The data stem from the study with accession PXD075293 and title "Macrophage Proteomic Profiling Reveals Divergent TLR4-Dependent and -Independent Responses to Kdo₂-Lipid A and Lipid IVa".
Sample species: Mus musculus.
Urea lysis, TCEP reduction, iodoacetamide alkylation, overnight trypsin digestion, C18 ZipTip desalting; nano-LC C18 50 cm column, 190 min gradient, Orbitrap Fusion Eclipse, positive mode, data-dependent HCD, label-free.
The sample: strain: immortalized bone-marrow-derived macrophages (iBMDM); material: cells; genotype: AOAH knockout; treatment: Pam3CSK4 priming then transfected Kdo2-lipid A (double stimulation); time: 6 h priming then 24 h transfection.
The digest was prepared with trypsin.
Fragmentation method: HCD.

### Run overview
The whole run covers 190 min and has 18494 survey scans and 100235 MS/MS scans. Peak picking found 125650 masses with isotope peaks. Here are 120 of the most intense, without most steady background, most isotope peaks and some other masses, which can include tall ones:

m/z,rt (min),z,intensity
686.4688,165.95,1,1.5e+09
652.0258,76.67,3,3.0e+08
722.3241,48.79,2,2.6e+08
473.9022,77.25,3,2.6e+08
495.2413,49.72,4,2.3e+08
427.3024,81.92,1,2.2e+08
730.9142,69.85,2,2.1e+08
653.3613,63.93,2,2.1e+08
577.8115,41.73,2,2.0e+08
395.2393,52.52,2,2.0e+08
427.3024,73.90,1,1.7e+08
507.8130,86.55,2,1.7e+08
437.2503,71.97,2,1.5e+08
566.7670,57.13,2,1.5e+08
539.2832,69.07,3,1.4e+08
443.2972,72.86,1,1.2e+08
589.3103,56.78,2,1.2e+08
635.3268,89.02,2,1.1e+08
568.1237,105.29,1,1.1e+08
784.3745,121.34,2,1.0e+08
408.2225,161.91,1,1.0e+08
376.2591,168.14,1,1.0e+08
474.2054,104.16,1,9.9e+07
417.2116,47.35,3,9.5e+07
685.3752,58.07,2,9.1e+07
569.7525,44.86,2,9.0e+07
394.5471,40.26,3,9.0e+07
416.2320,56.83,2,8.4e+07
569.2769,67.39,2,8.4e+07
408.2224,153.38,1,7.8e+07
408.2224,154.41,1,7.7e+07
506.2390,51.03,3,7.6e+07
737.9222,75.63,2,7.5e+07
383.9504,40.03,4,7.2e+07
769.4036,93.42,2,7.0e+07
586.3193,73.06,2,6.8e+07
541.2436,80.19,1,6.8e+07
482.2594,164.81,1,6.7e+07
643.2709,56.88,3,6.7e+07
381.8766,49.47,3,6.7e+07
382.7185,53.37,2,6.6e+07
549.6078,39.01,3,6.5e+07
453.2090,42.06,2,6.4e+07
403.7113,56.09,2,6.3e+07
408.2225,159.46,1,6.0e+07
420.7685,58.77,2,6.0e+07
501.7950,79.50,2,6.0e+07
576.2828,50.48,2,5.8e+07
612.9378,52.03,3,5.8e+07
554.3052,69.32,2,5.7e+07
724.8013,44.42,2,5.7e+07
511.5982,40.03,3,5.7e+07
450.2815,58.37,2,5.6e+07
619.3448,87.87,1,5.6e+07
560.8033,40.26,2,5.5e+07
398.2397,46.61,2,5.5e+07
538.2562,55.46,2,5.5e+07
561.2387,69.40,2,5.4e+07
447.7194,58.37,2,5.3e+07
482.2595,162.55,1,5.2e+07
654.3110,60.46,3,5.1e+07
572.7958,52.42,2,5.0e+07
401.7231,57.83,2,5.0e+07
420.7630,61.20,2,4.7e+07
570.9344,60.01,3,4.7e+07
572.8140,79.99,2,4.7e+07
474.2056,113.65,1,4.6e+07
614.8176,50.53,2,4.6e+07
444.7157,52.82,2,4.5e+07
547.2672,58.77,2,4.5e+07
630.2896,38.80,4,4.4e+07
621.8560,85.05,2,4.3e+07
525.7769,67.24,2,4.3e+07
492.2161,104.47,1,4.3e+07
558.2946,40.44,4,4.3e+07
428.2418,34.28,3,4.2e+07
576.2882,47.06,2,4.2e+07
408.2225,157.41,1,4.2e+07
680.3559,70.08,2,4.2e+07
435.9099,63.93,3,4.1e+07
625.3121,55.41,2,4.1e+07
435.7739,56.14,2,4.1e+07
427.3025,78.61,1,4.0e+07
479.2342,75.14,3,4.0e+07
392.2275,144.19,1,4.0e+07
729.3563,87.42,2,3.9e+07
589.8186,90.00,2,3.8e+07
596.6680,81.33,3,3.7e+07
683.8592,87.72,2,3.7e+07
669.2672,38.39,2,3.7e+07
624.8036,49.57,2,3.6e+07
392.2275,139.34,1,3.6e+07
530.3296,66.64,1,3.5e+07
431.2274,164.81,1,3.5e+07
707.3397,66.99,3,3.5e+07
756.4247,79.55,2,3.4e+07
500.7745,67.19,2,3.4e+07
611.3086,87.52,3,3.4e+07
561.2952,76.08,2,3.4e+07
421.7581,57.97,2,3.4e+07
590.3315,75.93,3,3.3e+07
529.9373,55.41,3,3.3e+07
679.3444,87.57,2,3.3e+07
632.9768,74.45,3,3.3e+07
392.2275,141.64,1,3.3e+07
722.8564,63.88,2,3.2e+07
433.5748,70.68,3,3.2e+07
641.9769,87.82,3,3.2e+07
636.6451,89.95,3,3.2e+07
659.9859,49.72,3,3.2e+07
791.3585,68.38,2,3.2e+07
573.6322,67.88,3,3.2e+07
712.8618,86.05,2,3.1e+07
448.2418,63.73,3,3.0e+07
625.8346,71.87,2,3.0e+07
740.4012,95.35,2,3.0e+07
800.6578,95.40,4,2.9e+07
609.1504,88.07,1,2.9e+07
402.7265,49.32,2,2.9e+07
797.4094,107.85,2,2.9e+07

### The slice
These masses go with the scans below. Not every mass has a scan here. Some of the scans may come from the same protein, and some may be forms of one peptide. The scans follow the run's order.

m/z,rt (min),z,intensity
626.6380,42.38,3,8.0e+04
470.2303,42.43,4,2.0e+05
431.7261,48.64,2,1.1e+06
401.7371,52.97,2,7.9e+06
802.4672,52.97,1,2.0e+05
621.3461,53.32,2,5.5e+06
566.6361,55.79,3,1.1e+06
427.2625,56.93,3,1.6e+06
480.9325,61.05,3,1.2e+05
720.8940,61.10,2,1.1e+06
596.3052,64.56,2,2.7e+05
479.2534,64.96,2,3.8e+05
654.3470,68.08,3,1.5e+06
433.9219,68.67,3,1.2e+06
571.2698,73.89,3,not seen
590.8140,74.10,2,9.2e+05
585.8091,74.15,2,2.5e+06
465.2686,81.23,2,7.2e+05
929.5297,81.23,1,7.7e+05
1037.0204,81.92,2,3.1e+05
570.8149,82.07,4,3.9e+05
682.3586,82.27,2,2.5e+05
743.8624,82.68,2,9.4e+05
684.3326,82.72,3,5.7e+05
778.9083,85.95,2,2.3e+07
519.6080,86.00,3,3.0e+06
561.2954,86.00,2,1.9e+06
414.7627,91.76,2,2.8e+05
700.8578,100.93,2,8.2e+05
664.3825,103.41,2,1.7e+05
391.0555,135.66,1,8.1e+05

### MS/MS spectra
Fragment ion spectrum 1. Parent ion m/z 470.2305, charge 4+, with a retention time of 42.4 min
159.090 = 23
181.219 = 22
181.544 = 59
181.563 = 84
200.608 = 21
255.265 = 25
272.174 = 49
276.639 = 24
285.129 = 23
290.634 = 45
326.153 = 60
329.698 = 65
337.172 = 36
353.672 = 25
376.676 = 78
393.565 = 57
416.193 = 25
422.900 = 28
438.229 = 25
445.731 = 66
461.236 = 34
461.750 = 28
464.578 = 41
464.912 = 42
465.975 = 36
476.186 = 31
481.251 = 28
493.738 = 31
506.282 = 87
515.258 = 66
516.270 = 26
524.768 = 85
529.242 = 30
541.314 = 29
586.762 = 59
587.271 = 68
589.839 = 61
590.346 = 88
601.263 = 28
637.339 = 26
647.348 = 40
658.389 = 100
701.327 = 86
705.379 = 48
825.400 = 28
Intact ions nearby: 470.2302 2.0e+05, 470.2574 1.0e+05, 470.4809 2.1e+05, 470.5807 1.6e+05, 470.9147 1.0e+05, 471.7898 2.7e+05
Assigned peaks:
272.174  y2
506.282  y4
705.379  y6
445.731  y8^2
481.251  y9^2
524.768  y10^2
515.258  b4
701.327  b5
587.271  b10^2
465.975  precursor-NH3^4
159.090  imm. W
Best match: TRQEWESAGQQAPHPR, 99%
Source protein: Drebrin-like protein (Dbnl, Q62418)

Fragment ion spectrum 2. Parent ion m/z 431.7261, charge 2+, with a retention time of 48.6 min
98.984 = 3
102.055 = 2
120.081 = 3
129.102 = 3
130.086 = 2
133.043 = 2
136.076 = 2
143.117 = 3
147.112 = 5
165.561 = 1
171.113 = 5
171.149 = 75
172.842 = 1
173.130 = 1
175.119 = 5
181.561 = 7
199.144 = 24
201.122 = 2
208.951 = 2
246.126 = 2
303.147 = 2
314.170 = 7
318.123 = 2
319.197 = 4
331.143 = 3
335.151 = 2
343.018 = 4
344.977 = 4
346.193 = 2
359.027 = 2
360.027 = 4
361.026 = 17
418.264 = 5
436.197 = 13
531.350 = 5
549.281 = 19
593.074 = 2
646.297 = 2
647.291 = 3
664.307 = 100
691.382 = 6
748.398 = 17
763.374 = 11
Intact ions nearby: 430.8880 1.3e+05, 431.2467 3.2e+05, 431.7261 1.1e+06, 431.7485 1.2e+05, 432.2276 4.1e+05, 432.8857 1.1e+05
Assigned peaks:
175.119  y1
335.151  y2
436.197  y3
549.281  y4
664.307  y5
763.374  y6
199.144  b2
314.170  b3
318.123  y2-NH3
646.297  y5-H2O
171.149  a2
133.043  imm. C(cam)
Best match: VVDLTC(cam)R, 99%
Source protein: Glyceraldehyde-3-phosphate dehydrogenase (Gapdh, P16858) (or a close relative)

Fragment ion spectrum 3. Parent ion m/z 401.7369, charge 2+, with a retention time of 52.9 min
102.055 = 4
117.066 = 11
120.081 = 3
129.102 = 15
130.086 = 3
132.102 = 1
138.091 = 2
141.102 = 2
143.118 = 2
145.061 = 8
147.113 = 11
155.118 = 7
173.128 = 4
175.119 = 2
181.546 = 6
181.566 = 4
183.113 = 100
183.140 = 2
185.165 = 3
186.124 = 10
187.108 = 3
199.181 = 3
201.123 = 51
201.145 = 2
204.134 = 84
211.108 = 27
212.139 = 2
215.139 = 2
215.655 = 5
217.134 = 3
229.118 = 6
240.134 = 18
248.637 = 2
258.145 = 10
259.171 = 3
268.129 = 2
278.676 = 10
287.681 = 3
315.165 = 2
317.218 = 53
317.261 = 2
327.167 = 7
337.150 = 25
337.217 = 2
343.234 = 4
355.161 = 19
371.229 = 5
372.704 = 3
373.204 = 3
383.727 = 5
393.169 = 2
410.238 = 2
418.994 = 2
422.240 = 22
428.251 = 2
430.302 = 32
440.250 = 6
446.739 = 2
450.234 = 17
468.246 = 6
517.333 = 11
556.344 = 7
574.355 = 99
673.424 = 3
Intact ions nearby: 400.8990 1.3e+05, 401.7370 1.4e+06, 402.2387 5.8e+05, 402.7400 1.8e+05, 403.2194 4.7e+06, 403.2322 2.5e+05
Assigned peaks:
147.113  y1
204.134  y2
317.218  y3
430.302  y4
215.655  y4^2
517.333  y5
259.171  y5^2
574.355  y6
287.681  y6^2
673.424  y7
337.217  y7^2
229.118  b2
129.102  y1-H2O
130.086  y1-NH3
186.124  y2-H2O
187.108  y2-NH3
556.344  y6-H2O
278.676  y6-H2O^2
211.108  b2-H2O
268.129  b3-H2O
355.161  b4-H2O
468.246  b5-H2O
102.055  a1
201.123  a2
258.145  a3
117.066  internal-GS-CO
145.061  internal-GS
371.229  internal-GSII
Best match: EVGSIIGK, 98%
Source protein: Poly(rC)-binding protein 1 (Pcbp1, P60335) (or a close relative)

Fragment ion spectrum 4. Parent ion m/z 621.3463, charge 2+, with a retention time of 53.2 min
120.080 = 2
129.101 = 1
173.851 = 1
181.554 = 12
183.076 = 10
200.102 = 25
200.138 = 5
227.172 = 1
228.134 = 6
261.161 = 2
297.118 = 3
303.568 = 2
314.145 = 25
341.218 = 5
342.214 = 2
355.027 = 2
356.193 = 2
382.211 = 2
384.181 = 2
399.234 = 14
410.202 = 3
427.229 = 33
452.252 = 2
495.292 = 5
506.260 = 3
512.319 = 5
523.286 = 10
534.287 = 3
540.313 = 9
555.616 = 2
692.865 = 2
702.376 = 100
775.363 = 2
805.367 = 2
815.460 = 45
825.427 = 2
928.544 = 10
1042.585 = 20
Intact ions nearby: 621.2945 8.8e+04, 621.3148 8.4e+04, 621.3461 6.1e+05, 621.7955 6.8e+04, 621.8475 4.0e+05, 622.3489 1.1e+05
Assigned peaks:
534.287  y6
702.376  y8
815.460  y9
928.544  y10
1042.585  y11
200.102  b2
314.145  b3
427.229  b4
540.313  b5
129.101  y1-H2O
200.138  y2-H2O
183.076  b2-NH3
297.118  b3-NH3
410.202  b4-NH3
523.286  b5-NH3
399.234  a4
512.319  a5
228.134  internal-NI
341.218  internal-NII
356.193  internal-QNI
Best match: AQNIIPASTGAAK, 90%
Source protein: Glyceraldehyde-3-phosphate dehydrogenase (Gapdh, P16858)

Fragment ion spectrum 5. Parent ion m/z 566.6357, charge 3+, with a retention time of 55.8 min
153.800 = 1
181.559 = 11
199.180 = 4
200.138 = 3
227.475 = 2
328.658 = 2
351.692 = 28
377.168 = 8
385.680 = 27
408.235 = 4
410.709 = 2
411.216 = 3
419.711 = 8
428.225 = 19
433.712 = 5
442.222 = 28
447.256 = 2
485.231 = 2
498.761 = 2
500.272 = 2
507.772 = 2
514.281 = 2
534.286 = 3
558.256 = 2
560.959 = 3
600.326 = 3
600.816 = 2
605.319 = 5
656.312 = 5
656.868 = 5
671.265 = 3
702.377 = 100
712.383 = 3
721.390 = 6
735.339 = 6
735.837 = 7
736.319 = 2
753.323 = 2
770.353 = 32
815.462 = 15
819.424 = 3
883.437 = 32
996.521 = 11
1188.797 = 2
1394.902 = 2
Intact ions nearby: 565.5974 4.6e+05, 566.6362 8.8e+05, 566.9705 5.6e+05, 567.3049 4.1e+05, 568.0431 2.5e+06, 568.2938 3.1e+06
Compared with scan 4, this peptide measures about 456.21 Da heavier. The peaks in common include scan 4's y6, y8 and y9. Moved by the same mass: scan 4's b2 to 656.312 (b7 here), b3 to 770.353 (b8 here), b4 to 883.437 (b9 here), b5 to 996.521 (b10 here).
Assigned peaks:
447.256  y5
534.286  y6
605.319  y7
702.377  y8
351.692  y8^2
815.462  y9
408.235  y9^2
656.868  y14^2
656.312  b7
328.658  b7^2
770.353  b8
385.680  b8^2
883.437  b9
442.222  b9^2
996.521  b10
498.761  b10^2
200.138  y2-H2O
753.323  b8-NH3
377.168  b8-NH3^2
433.712  b9-NH3^2
560.959  precursor-NH3^3
485.231  internal-PASTGA
Best match: DGRGAAQNIIPASTGAAK, 90%
Source protein: Glyceraldehyde-3-phosphate dehydrogenase (Gapdh, P16858)

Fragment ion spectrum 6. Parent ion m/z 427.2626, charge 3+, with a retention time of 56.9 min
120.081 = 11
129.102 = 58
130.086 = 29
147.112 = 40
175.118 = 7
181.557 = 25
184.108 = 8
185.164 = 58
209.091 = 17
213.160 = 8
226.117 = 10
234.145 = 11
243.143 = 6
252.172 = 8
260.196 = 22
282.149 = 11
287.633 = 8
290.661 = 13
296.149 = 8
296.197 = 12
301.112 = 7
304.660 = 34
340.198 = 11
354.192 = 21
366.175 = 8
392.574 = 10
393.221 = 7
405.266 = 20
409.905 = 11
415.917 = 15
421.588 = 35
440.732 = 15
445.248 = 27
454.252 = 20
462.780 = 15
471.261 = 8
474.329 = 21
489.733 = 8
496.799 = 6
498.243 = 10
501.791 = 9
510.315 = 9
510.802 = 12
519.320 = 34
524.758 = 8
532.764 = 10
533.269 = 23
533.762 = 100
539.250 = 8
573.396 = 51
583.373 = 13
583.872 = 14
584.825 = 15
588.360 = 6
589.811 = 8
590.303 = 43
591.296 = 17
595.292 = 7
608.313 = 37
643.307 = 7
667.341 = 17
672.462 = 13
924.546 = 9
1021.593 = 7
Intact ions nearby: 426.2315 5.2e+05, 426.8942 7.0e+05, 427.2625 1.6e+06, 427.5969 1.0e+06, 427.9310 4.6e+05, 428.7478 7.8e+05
Assigned peaks:
147.112  y1
260.196  y2
474.329  y4
573.396  y5
672.462  y6
405.266  y7^2
924.546  y8
462.780  y8^2
519.320  y9^2
583.373  y10^2
243.143  b2
471.261  b4
608.313  b5
304.660  b5^2
354.192  b6^2
454.252  b8^2
510.802  b9^2
129.102  y1-H2O
130.086  y1-NH3
510.315  y9-H2O^2
226.117  b2-NH3
590.303  b5-H2O
591.296  b5-NH3
296.149  b5-NH3^2
445.248  b8-H2O^2
501.791  b9-H2O^2
421.588  precursor-NH3^3
366.175  internal-LDH
583.872  y10^2 isotope
Best match: NKLDHVVTIIK, 99%
Source protein: Protein arginine N-methyltransferase 1 (Prmt1, Q9JIF0)

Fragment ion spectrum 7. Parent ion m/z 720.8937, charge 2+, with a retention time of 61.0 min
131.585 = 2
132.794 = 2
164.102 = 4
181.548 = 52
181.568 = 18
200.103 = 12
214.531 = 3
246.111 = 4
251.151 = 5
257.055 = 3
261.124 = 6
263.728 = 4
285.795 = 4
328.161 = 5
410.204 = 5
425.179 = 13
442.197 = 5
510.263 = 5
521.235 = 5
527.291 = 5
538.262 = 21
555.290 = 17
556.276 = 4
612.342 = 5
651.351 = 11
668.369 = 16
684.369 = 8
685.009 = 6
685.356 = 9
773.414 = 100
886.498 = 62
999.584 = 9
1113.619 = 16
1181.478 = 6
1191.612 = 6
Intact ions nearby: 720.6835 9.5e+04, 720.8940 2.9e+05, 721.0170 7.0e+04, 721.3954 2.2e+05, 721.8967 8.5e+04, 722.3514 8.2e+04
Assigned peaks:
773.414  y9
886.498  y10
999.584  y11
1113.619  y12
200.103  b3
328.161  b4
555.290  b6
668.369  b7
612.342  y13-H2O^2
425.179  b5-NH3
538.262  b6-NH3
651.351  b7-NH3
527.291  a6
Best match: GAAQNIIPASTGAAKA, 90%
Source protein: Glyceraldehyde-3-phosphate dehydrogenase (Gapdh, P16858)

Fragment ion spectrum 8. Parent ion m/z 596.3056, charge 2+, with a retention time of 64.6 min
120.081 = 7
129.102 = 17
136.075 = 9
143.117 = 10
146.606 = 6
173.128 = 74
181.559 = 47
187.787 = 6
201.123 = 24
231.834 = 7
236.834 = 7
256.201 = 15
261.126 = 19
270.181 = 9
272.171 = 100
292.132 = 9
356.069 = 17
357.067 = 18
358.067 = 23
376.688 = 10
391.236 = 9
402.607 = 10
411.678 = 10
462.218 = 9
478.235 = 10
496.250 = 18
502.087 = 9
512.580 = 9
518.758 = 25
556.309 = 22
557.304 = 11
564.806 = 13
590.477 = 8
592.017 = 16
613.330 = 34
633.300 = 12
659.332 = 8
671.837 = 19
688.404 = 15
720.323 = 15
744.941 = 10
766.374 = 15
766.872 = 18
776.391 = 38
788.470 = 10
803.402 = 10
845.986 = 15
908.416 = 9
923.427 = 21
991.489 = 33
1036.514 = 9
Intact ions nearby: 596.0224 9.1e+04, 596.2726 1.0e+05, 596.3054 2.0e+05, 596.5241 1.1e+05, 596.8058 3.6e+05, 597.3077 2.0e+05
Assigned peaks:
272.171  y2
633.300  y5
803.402  y7
991.489  y9
496.250  y9^2
201.123  b2
173.128  a2
Best match: SISTGLM(ox)VDPR, 90%
Source protein: WD repeat-containing protein 75 (Wdr75, Q3U821)

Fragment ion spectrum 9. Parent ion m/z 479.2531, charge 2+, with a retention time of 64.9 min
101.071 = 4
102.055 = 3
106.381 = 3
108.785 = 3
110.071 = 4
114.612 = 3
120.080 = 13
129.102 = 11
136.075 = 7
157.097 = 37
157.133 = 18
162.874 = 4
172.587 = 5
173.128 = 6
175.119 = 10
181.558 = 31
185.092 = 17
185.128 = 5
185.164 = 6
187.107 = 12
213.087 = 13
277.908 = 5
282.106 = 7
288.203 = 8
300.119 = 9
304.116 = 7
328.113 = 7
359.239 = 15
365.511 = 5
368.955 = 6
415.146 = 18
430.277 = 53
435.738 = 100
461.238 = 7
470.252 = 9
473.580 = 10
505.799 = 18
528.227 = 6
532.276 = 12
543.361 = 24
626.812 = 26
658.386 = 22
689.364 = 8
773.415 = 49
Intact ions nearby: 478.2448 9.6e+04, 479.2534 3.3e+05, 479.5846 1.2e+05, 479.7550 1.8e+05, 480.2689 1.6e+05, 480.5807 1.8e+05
Assigned peaks:
175.119  y1
288.203  y2
359.239  y3
430.277  y4
543.361  y5
658.386  y6
773.415  y7
435.738  y8^2
185.092  b2
300.119  b3
415.146  b4
528.227  b5
282.106  b3-H2O
157.097  a2
470.252  precursor-H2O^2
157.133  internal-LA-CO
185.128  internal-LA
213.087  internal-PD
328.113  internal-PDD
Best match: SPDDLAALR, 99%
Source protein: Leucine--tRNA ligase, cytoplasmic (Lars1, Q8BMJ2)

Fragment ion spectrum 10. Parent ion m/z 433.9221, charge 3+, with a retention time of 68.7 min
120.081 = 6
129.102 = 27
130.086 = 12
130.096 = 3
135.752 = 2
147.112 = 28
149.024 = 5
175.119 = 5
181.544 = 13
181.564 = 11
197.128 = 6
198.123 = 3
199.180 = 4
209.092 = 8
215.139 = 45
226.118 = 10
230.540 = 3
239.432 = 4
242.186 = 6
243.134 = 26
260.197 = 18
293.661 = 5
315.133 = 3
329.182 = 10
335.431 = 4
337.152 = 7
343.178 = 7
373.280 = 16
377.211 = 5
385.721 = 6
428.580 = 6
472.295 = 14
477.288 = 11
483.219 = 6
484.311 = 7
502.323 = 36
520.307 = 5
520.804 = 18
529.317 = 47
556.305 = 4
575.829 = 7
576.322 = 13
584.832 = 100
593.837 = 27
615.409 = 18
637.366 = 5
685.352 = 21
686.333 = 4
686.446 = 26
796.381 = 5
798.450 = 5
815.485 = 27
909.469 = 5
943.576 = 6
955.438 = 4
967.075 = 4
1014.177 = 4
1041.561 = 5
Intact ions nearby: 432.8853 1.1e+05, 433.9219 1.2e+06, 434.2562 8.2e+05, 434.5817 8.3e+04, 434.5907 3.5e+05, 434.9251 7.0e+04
Assigned peaks:
147.112  y1
260.197  y2
373.280  y3
502.323  y4
615.409  y5
685.352  b6
129.102  y1-H2O
130.086  y1-NH3
242.186  y2-H2O
484.311  y4-H2O
909.469  b8-H2O
329.182  internal-LSQ
Best match: NLSQEIIELLK, 99%
Source protein: Small subunit processome component 20 homolog (Utp20, Q5XG71)

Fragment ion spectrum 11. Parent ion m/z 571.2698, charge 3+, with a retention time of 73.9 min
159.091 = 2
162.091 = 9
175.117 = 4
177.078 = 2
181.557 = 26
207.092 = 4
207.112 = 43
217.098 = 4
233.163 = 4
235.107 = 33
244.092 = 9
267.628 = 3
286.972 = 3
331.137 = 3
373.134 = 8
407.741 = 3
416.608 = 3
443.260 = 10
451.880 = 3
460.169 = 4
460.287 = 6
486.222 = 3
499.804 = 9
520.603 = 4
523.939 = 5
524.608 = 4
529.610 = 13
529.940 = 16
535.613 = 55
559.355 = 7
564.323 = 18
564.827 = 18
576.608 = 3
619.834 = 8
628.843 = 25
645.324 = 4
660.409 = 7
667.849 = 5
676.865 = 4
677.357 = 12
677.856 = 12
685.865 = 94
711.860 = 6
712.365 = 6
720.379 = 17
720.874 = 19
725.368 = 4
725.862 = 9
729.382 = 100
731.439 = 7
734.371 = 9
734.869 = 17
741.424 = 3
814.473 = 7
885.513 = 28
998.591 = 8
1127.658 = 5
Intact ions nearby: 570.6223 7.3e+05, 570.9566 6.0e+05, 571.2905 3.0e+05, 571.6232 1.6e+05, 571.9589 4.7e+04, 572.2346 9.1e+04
Assigned peaks:
175.117  y1
734.371  y6
734.869  y12^2
244.092  b2
373.134  b3
486.222  b4
725.862  y12-H2O^2
Best match: ENELYESLM(ox)NIANR, 85%
Source protein: Dual serine/threonine and tyrosine protein kinase (Dstyk, Q6XUX1)

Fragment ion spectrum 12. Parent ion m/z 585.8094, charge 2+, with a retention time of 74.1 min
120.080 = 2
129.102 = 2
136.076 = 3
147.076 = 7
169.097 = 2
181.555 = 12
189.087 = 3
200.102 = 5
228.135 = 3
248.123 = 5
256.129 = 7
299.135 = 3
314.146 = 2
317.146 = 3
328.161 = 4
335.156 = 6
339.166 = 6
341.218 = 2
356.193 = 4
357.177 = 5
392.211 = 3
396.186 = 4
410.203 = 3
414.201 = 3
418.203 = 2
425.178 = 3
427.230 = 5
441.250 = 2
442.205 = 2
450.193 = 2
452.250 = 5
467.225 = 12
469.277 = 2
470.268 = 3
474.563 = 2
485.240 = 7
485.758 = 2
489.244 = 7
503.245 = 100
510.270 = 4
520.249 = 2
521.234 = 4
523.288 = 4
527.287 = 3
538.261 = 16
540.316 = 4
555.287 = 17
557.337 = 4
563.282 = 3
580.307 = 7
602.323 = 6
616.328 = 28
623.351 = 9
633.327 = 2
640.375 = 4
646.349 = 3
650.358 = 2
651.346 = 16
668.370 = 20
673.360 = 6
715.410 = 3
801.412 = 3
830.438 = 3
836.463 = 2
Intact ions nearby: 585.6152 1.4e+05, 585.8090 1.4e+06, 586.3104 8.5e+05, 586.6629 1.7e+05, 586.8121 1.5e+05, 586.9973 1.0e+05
Compared with scan 7, the neutral mass is about 270.17 Da lighter. Shared peaks include scan 7's b3, b4, b6 and b7. Shifted by that mass: that scan's y9 to 503.245 (y6 here), y10 to 616.328 (y7 here).
Assigned peaks:
147.076  y2
248.123  y3
335.156  y4
503.245  y6
616.328  y7
200.102  b3
328.161  b4
442.205  b5
555.287  b6
668.370  b7
836.463  b9
317.146  y4-H2O
425.178  b5-NH3
538.261  b6-NH3
650.358  b7-H2O
651.346  b7-NH3
640.375  a7
169.097  internal-PA
189.087  internal-ST
228.135  internal-NI
256.129  internal-PAS
314.146  internal-AQN
341.218  internal-NII
356.193  internal-QNI
357.177  internal-PAST
414.201  internal-PASTG
427.230  internal-AQNI
469.277  internal-QNII
Best match: GAAQNIIPASTGA, 99%
Source protein: Glyceraldehyde-3-phosphate dehydrogenase (Gapdh, P16858)

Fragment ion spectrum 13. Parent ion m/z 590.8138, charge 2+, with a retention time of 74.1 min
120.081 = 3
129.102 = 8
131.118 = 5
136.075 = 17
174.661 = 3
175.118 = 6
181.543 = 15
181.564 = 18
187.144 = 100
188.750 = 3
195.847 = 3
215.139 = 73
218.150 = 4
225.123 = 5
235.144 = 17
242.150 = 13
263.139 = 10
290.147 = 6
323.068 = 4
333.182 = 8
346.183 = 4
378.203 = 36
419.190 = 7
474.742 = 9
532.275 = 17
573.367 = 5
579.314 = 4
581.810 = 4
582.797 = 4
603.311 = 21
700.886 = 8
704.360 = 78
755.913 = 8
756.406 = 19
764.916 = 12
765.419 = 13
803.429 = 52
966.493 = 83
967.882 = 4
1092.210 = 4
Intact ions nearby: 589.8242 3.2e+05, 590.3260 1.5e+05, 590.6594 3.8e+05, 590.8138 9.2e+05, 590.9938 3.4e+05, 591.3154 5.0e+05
Assigned peaks:
175.118  y1
290.147  y2
419.190  y3
532.275  y4
603.311  y5
704.360  y6
803.429  y7
966.493  y8
215.139  b2
378.203  b3
474.742  y8-H2O^2
187.144  a2
581.810  precursor-H2O^2
235.144  internal-YV-CO
263.139  internal-YV
136.075  imm. Y
Best match: TLYVTAIEDR, 99%
Source protein: Protein arginine N-methyltransferase 1 (Prmt1, Q9JIF0)

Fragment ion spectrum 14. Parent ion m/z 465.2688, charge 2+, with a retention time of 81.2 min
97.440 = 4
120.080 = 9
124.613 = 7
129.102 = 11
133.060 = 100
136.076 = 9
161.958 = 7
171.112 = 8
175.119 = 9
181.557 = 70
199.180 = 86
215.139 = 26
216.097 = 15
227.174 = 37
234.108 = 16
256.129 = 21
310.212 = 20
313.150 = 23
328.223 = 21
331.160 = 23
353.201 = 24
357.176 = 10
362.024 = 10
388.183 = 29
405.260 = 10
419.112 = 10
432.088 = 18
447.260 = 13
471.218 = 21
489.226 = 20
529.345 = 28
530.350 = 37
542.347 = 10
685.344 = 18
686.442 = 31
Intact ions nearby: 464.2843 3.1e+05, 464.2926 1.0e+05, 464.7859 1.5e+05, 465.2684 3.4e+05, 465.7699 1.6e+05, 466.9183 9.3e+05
Assigned peaks:
133.060  y1
234.108  y2
331.160  y3
388.183  y4
489.226  y5
227.174  b2
328.223  b3
542.347  b5
216.097  y2-H2O
313.150  y3-H2O
471.218  y5-H2O
685.344  y7-H2O
310.212  b3-H2O
199.180  a2
215.139  internal-IT
256.129  internal-TGP
357.176  internal-TGPT
Best match: IITLTGPTN, 99%
Source protein: Poly(rC)-binding protein 1 (Pcbp1, P60335)

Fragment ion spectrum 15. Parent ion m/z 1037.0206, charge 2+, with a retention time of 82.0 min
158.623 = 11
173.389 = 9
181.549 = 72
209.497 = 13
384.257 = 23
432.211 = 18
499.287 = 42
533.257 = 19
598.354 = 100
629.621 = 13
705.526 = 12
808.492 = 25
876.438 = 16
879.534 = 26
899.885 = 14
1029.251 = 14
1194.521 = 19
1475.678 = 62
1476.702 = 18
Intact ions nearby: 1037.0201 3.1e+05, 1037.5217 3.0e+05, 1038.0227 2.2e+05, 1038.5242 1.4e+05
Assigned peaks:
432.211  y4
533.257  y5
1194.521  y12
1475.678  y15
499.287  b5
598.354  b6
808.492  b8
879.534  b9
876.438  b18-H2O^2
384.257  internal-KGVV
Best match: VDKGVVPLAGTDGETTTQGLD, 90%
Source protein: Fructose-bisphosphate aldolase C (Aldoc, P05063)

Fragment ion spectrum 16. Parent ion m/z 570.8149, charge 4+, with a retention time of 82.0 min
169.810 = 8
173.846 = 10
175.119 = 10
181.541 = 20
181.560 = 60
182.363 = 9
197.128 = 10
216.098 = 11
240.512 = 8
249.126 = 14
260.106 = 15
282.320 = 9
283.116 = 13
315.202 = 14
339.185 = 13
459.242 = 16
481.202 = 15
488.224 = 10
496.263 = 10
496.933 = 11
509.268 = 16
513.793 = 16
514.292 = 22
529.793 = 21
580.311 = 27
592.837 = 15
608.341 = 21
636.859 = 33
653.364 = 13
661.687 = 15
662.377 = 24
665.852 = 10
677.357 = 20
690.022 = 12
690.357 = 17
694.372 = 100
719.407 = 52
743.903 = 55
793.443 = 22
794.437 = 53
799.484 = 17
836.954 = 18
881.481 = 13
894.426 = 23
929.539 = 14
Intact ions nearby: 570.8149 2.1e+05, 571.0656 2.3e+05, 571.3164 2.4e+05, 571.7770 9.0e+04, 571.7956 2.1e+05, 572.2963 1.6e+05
Assigned peaks:
315.202  y3
529.793  y8^2
580.311  y9^2
636.859  y10^2
694.372  y11^2
743.903  y12^2
793.443  y13^2
836.954  y14^2
661.687  y17^3
197.128  b2
509.268  b5
608.341  b6
794.437  b8
677.357  b7-H2O
Best match: VPTPNVSVVDLTC(cam)RLEK(cam)PAK, 50% / VPTPNVSVVDLTC(cam)RLE(cam)KPAK, 25%
Source protein: Glyceraldehyde-3-phosphate dehydrogenase (Gapdh, P16858), if the peptide is right

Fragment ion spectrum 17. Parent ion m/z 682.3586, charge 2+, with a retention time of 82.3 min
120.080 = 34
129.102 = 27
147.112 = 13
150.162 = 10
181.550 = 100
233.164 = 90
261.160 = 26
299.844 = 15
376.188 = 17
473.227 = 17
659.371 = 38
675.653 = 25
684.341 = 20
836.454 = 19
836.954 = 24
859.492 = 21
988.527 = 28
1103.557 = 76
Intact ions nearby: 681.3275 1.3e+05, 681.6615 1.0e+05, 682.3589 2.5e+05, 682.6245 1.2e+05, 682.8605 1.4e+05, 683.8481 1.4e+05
Assigned peaks:
147.112  y1
659.371  y6
859.492  y8
988.527  y9
1103.557  y10
261.160  b2
376.188  b3
129.102  y1-H2O
233.164  a2
120.080  imm. F
Best match: FLDESLGEQVVK, 90%
Source protein: Small subunit processome component 20 homolog (Utp20, Q5XG71)

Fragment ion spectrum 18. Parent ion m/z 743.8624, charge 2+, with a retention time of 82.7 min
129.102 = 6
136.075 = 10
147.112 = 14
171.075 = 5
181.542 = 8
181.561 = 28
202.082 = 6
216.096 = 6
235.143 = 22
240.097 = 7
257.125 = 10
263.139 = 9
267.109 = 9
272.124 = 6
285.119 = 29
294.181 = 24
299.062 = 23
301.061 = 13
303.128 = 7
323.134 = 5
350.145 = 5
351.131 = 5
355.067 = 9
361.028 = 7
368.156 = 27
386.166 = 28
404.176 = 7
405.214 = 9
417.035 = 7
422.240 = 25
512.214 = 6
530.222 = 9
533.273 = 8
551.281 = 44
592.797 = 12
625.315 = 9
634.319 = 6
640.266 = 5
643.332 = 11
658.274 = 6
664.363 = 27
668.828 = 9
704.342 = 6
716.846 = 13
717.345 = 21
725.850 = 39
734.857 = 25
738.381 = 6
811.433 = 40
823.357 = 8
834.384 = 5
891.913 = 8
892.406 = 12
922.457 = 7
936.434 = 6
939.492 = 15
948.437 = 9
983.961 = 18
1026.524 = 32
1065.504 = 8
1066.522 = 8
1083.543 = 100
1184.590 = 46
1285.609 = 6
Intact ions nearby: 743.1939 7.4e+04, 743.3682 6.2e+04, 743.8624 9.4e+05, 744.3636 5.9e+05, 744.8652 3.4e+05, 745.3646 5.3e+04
Assigned peaks:
147.112  y1
294.181  y2
422.240  y3
551.281  y4
664.363  y5
811.433  y6
939.492  y7
1026.524  y8
1083.543  y9
1184.590  y10
592.797  y10^2
202.082  b3
303.128  b4
404.176  b5
823.357  b9
936.434  b10
129.102  y1-H2O
405.214  y3-NH3
533.273  y4-H2O
922.457  y7-NH3
1066.522  y9-NH3
634.319  y11-H2O^2
285.119  b4-H2O
386.166  b5-H2O
530.222  b7-H2O
658.274  b8-H2O
734.857  precursor-H2O^2
216.096  internal-SQ
Best match: GGSTTGSQFLEQFK, 99%
Source protein: Ubiquitin-associated protein 2-like (Ubap2l, Q80X50)

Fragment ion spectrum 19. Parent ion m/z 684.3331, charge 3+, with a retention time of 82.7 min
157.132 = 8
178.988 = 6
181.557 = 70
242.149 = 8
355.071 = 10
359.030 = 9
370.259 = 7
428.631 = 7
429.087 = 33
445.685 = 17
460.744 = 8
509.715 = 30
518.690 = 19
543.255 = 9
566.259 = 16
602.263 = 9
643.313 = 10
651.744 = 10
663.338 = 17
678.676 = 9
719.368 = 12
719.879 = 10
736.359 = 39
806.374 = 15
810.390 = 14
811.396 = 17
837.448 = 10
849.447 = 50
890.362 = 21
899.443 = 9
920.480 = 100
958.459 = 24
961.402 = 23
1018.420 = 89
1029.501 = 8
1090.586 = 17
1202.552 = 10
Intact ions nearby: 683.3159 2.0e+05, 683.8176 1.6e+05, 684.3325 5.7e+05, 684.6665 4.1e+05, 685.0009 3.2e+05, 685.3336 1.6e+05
Assigned peaks:
736.359  y6
849.447  y7
920.480  y8
460.744  y8^2
1090.586  y10
890.362  b9
445.685  b9^2
961.402  b10
1018.420  b11
509.715  b11^2
566.259  b12^2
1202.552  b13
242.149  internal-AGI
Best match: SHSSTFDAGAGIALNDNFVK, 90%
Source protein: Glyceraldehyde-3-phosphate dehydrogenase (Gapdh, P16858)

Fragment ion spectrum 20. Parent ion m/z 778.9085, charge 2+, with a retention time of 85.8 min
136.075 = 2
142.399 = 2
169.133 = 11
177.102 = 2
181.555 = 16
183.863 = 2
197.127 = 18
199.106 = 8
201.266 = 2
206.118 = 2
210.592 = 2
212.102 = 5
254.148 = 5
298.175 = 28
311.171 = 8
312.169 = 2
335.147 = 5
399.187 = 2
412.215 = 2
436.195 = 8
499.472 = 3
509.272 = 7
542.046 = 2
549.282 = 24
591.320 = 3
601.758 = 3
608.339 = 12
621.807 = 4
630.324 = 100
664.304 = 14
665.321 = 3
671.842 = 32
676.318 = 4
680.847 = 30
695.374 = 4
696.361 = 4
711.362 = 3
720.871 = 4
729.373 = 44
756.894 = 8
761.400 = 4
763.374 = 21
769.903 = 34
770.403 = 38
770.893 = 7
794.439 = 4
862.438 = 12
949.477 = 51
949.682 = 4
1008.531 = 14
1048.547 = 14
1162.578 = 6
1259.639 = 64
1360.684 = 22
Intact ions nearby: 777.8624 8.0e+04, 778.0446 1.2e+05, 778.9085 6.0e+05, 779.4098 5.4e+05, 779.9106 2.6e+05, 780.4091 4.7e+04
Relative to scan 2, the neutral mass is about 694.36 Da heavier. The peaks in common include scan 2's y2, y3, y4, y5 and y6. Moved by the same mass: scan 2's b3 to 1008.531 (b10 here).
Assigned peaks:
335.147  y2
436.195  y3
549.282  y4
664.304  y5
763.374  y6
862.438  y7
949.477  y8
1048.547  y9
1162.578  y10
1259.639  y11
630.324  y11^2
1360.684  y12
680.847  y12^2
729.373  y13^2
197.127  b2
298.175  b3
509.272  b5
608.339  b6
695.374  b7
794.439  b8
1008.531  b10
621.807  y11-NH3^2
671.842  y12-H2O^2
720.871  y13-NH3^2
591.320  b6-NH3
169.133  a2
769.903  precursor-H2O^2
770.403  precursor-NH3^2
199.106  internal-PT
212.102  internal-PN
311.171  internal-PNV
412.215  internal-TPNV
Best match: VPTPNVSVVDLTC(cam)R, 99%
Source protein: Glyceraldehyde-3-phosphate dehydrogenase (Gapdh, P16858) (or a close relative)

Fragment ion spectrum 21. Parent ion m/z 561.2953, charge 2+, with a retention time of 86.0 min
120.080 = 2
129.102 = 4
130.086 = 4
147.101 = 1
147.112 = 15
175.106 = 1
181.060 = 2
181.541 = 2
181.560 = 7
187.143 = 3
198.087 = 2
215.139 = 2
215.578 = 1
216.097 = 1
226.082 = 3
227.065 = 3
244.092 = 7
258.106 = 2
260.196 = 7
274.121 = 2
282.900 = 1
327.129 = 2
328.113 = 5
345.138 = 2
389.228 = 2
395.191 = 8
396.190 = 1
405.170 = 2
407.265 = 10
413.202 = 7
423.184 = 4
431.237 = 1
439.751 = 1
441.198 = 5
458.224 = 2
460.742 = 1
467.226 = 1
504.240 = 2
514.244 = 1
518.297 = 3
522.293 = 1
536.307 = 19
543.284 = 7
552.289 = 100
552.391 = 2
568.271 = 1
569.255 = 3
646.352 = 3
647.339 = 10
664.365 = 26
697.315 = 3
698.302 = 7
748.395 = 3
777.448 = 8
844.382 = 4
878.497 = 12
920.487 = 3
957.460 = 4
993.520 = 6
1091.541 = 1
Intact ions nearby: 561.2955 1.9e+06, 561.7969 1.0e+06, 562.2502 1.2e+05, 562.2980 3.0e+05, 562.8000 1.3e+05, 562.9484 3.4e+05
Assigned peaks:
147.112  y1
260.196  y2
407.265  y3
536.307  y4
664.365  y5
777.448  y6
389.228  y6^2
878.497  y7
439.751  y7^2
993.520  y8
244.092  b2
345.138  b3
458.224  b4
129.102  y1-H2O
130.086  y1-NH3
518.297  y4-H2O
646.352  y5-H2O
647.339  y5-NH3
431.237  y7-NH3^2
226.082  b2-H2O
227.065  b2-NH3
327.129  b3-H2O
328.113  b3-NH3
441.198  b4-NH3
568.271  b5-H2O
569.255  b5-NH3
697.315  b6-H2O
698.302  b6-NH3
844.382  b7-H2O
957.460  b8-H2O
216.097  a2
552.289  precursor-H2O^2
187.143  internal-TL-CO
215.139  internal-TL
258.106  internal-QE
120.080  imm. F
Best match: QDTLQEFLK, 99%
Source protein: SH3 domain-binding glutamic acid-rich-like protein 3 (Sh3bgrl3, Q91VW3)

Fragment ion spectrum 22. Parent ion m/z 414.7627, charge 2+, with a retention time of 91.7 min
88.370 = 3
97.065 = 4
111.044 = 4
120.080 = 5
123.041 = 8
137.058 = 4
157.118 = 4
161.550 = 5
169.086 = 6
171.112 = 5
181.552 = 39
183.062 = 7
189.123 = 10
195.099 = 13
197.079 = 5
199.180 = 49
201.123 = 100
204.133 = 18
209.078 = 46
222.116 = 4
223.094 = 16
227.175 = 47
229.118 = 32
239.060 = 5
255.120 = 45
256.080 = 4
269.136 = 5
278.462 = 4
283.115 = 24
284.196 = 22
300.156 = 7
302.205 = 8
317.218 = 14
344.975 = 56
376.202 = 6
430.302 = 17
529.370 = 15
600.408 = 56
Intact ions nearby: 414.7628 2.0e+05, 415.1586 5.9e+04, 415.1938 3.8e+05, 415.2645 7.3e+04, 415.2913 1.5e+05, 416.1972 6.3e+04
Assigned peaks:
204.133  y2
317.218  y3
430.302  y4
529.370  y5
600.408  y6
229.118  b2
300.156  b3
201.123  a2
284.196  internal-LAV
Best match: DLAVLLGK, 99%
Source protein: Ubiquitin-associated protein 2-like (Ubap2l, Q80X50)

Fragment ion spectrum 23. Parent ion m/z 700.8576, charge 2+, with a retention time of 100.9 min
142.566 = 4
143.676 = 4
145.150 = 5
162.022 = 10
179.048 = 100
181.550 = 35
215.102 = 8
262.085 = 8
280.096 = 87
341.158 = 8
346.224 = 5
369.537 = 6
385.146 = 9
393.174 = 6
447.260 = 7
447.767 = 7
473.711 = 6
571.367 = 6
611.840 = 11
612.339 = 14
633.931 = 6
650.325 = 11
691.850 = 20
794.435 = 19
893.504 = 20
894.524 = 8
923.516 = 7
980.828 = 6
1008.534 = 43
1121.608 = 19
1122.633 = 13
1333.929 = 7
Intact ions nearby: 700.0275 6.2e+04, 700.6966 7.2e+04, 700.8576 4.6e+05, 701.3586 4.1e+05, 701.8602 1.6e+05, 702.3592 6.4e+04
Compared with scan 20, the neutral mass is about 156.10 Da lighter. Recurring here: scan 20's b8 and b10. Shifted by that mass: scan 20's y2 to 179.048 (y1 here), y3 to 280.096 (y2 here), y4 to 393.174 (y3 here).
Assigned peaks:
179.048  y1
280.096  y2
393.174  y3
794.435  b8
893.504  b9
1008.534  b10
1121.608  b11
262.085  y2-H2O
691.850  precursor-H2O^2
215.102  internal-VD
Best match: VPTPNVSVVDLTC(cam), 90%
Source protein: Glyceraldehyde-3-phosphate dehydrogenase (Gapdh, P16858) (or a close relative)

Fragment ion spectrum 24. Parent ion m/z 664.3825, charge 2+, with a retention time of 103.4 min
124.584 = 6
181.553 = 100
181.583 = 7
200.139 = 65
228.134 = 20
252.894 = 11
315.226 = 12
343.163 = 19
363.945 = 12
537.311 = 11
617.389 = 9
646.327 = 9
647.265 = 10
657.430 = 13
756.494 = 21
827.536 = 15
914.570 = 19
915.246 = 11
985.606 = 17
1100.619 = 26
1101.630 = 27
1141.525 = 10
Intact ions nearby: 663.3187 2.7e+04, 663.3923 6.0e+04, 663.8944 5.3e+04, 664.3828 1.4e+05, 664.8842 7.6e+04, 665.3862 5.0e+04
Assigned peaks:
657.430  y6
756.494  y7
827.536  y8
914.570  y9
985.606  y10
1100.619  y11
228.134  b2
343.163  b3
200.139  a2
1101.630  y11 isotope
Best match: NLDASAVIQGLVK, 99%
Source protein: WD repeat-containing protein 75 (Wdr75, Q3U821)

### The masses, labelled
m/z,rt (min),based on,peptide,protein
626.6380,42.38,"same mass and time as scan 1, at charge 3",TRQEWESAGQQAPHPR,Dbnl
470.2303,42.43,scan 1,TRQEWESAGQQAPHPR,Dbnl
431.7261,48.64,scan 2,VVDLTC(cam)R,Gapdh (or a close relative)
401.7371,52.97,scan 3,EVGSIIGK,Pcbp1 (or a close relative)
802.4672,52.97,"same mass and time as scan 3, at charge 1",EVGSIIGK,Pcbp1 (or a close relative)
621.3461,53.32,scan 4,AQNIIPASTGAAK,Gapdh
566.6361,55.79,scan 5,DGRGAAQNIIPASTGAAK,Gapdh
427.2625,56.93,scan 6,NKLDHVVTIIK,Prmt1
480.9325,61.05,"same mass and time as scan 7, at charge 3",GAAQNIIPASTGAAKA,Gapdh
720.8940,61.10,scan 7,GAAQNIIPASTGAAKA,Gapdh
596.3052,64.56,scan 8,SISTGLM(ox)VDPR,Wdr75
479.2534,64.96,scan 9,SPDDLAALR,Lars1
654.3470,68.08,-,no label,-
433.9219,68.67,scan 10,NLSQEIIELLK,Utp20
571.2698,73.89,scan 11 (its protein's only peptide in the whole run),ENELYESLM(ox)NIANR,Dstyk (rests on one peptide)
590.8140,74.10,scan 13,TLYVTAIEDR,Prmt1
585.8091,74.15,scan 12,GAAQNIIPASTGA,Gapdh
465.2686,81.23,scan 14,IITLTGPTN,Pcbp1
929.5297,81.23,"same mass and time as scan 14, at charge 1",IITLTGPTN,Pcbp1
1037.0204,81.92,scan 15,VDKGVVPLAGTDGETTTQGLD,Aldoc
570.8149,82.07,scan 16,VPTPNVSVVDLTC(cam)RLEK(cam)PAK (only a guess),"Gapdh, if the peptide is right"
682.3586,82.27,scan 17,FLDESLGEQVVK,Utp20
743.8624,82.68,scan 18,GGSTTGSQFLEQFK,Ubap2l
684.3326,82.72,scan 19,SHSSTFDAGAGIALNDNFVK,Gapdh
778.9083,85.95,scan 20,VPTPNVSVVDLTC(cam)R,Gapdh (or a close relative)
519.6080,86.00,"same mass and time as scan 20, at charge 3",VPTPNVSVVDLTC(cam)R,Gapdh (or a close relative)
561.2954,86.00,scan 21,QDTLQEFLK,Sh3bgrl3
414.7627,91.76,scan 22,DLAVLLGK,Ubap2l
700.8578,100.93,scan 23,VPTPNVSVVDLTC(cam),Gapdh (or a close relative)
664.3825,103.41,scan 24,NLDASAVIQGLVK,Wdr75
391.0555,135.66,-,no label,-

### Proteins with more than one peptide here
- Scans 2, 4, 5, 7, 12, 19, 20 and 23: 8 peptides of Glyceraldehyde-3-phosphate dehydrogenase (Gapdh, P16858). These scans cover residues 196-214, 233-246 and 288-307 of its 333 residues. 3 of the peptides could also come from a close relative. Scan 16 may belong here too.
- Scans 3 and 14: 2 peptides of Poly(rC)-binding protein 1 (Pcbp1, P60335). These scans cover residues 24-31 and 58-66 of its 356 residues. 1 of the peptides could also come from a close relative.
- Scans 6 and 13: 2 peptides of Protein arginine N-methyltransferase 1 (Prmt1, Q9JIF0). These scans cover residues 133-143 and 197-206 of its 371 residues.
- Scans 8 and 24: 2 peptides of WD repeat-containing protein 75 (Wdr75, Q3U821). These scans cover residues 319-331 and 334-344 of its 830 residues.
- Scans 10 and 17: 2 peptides of Small subunit processome component 20 homolog (Utp20, Q5XG71). These scans cover residues 2544-2555 and 2694-2704 of its 2788 residues.
- Scans 18 and 22: 2 peptides of Ubiquitin-associated protein 2-like (Ubap2l, Q80X50). These scans cover residues 303-310 and 374-387 of its 1107 residues.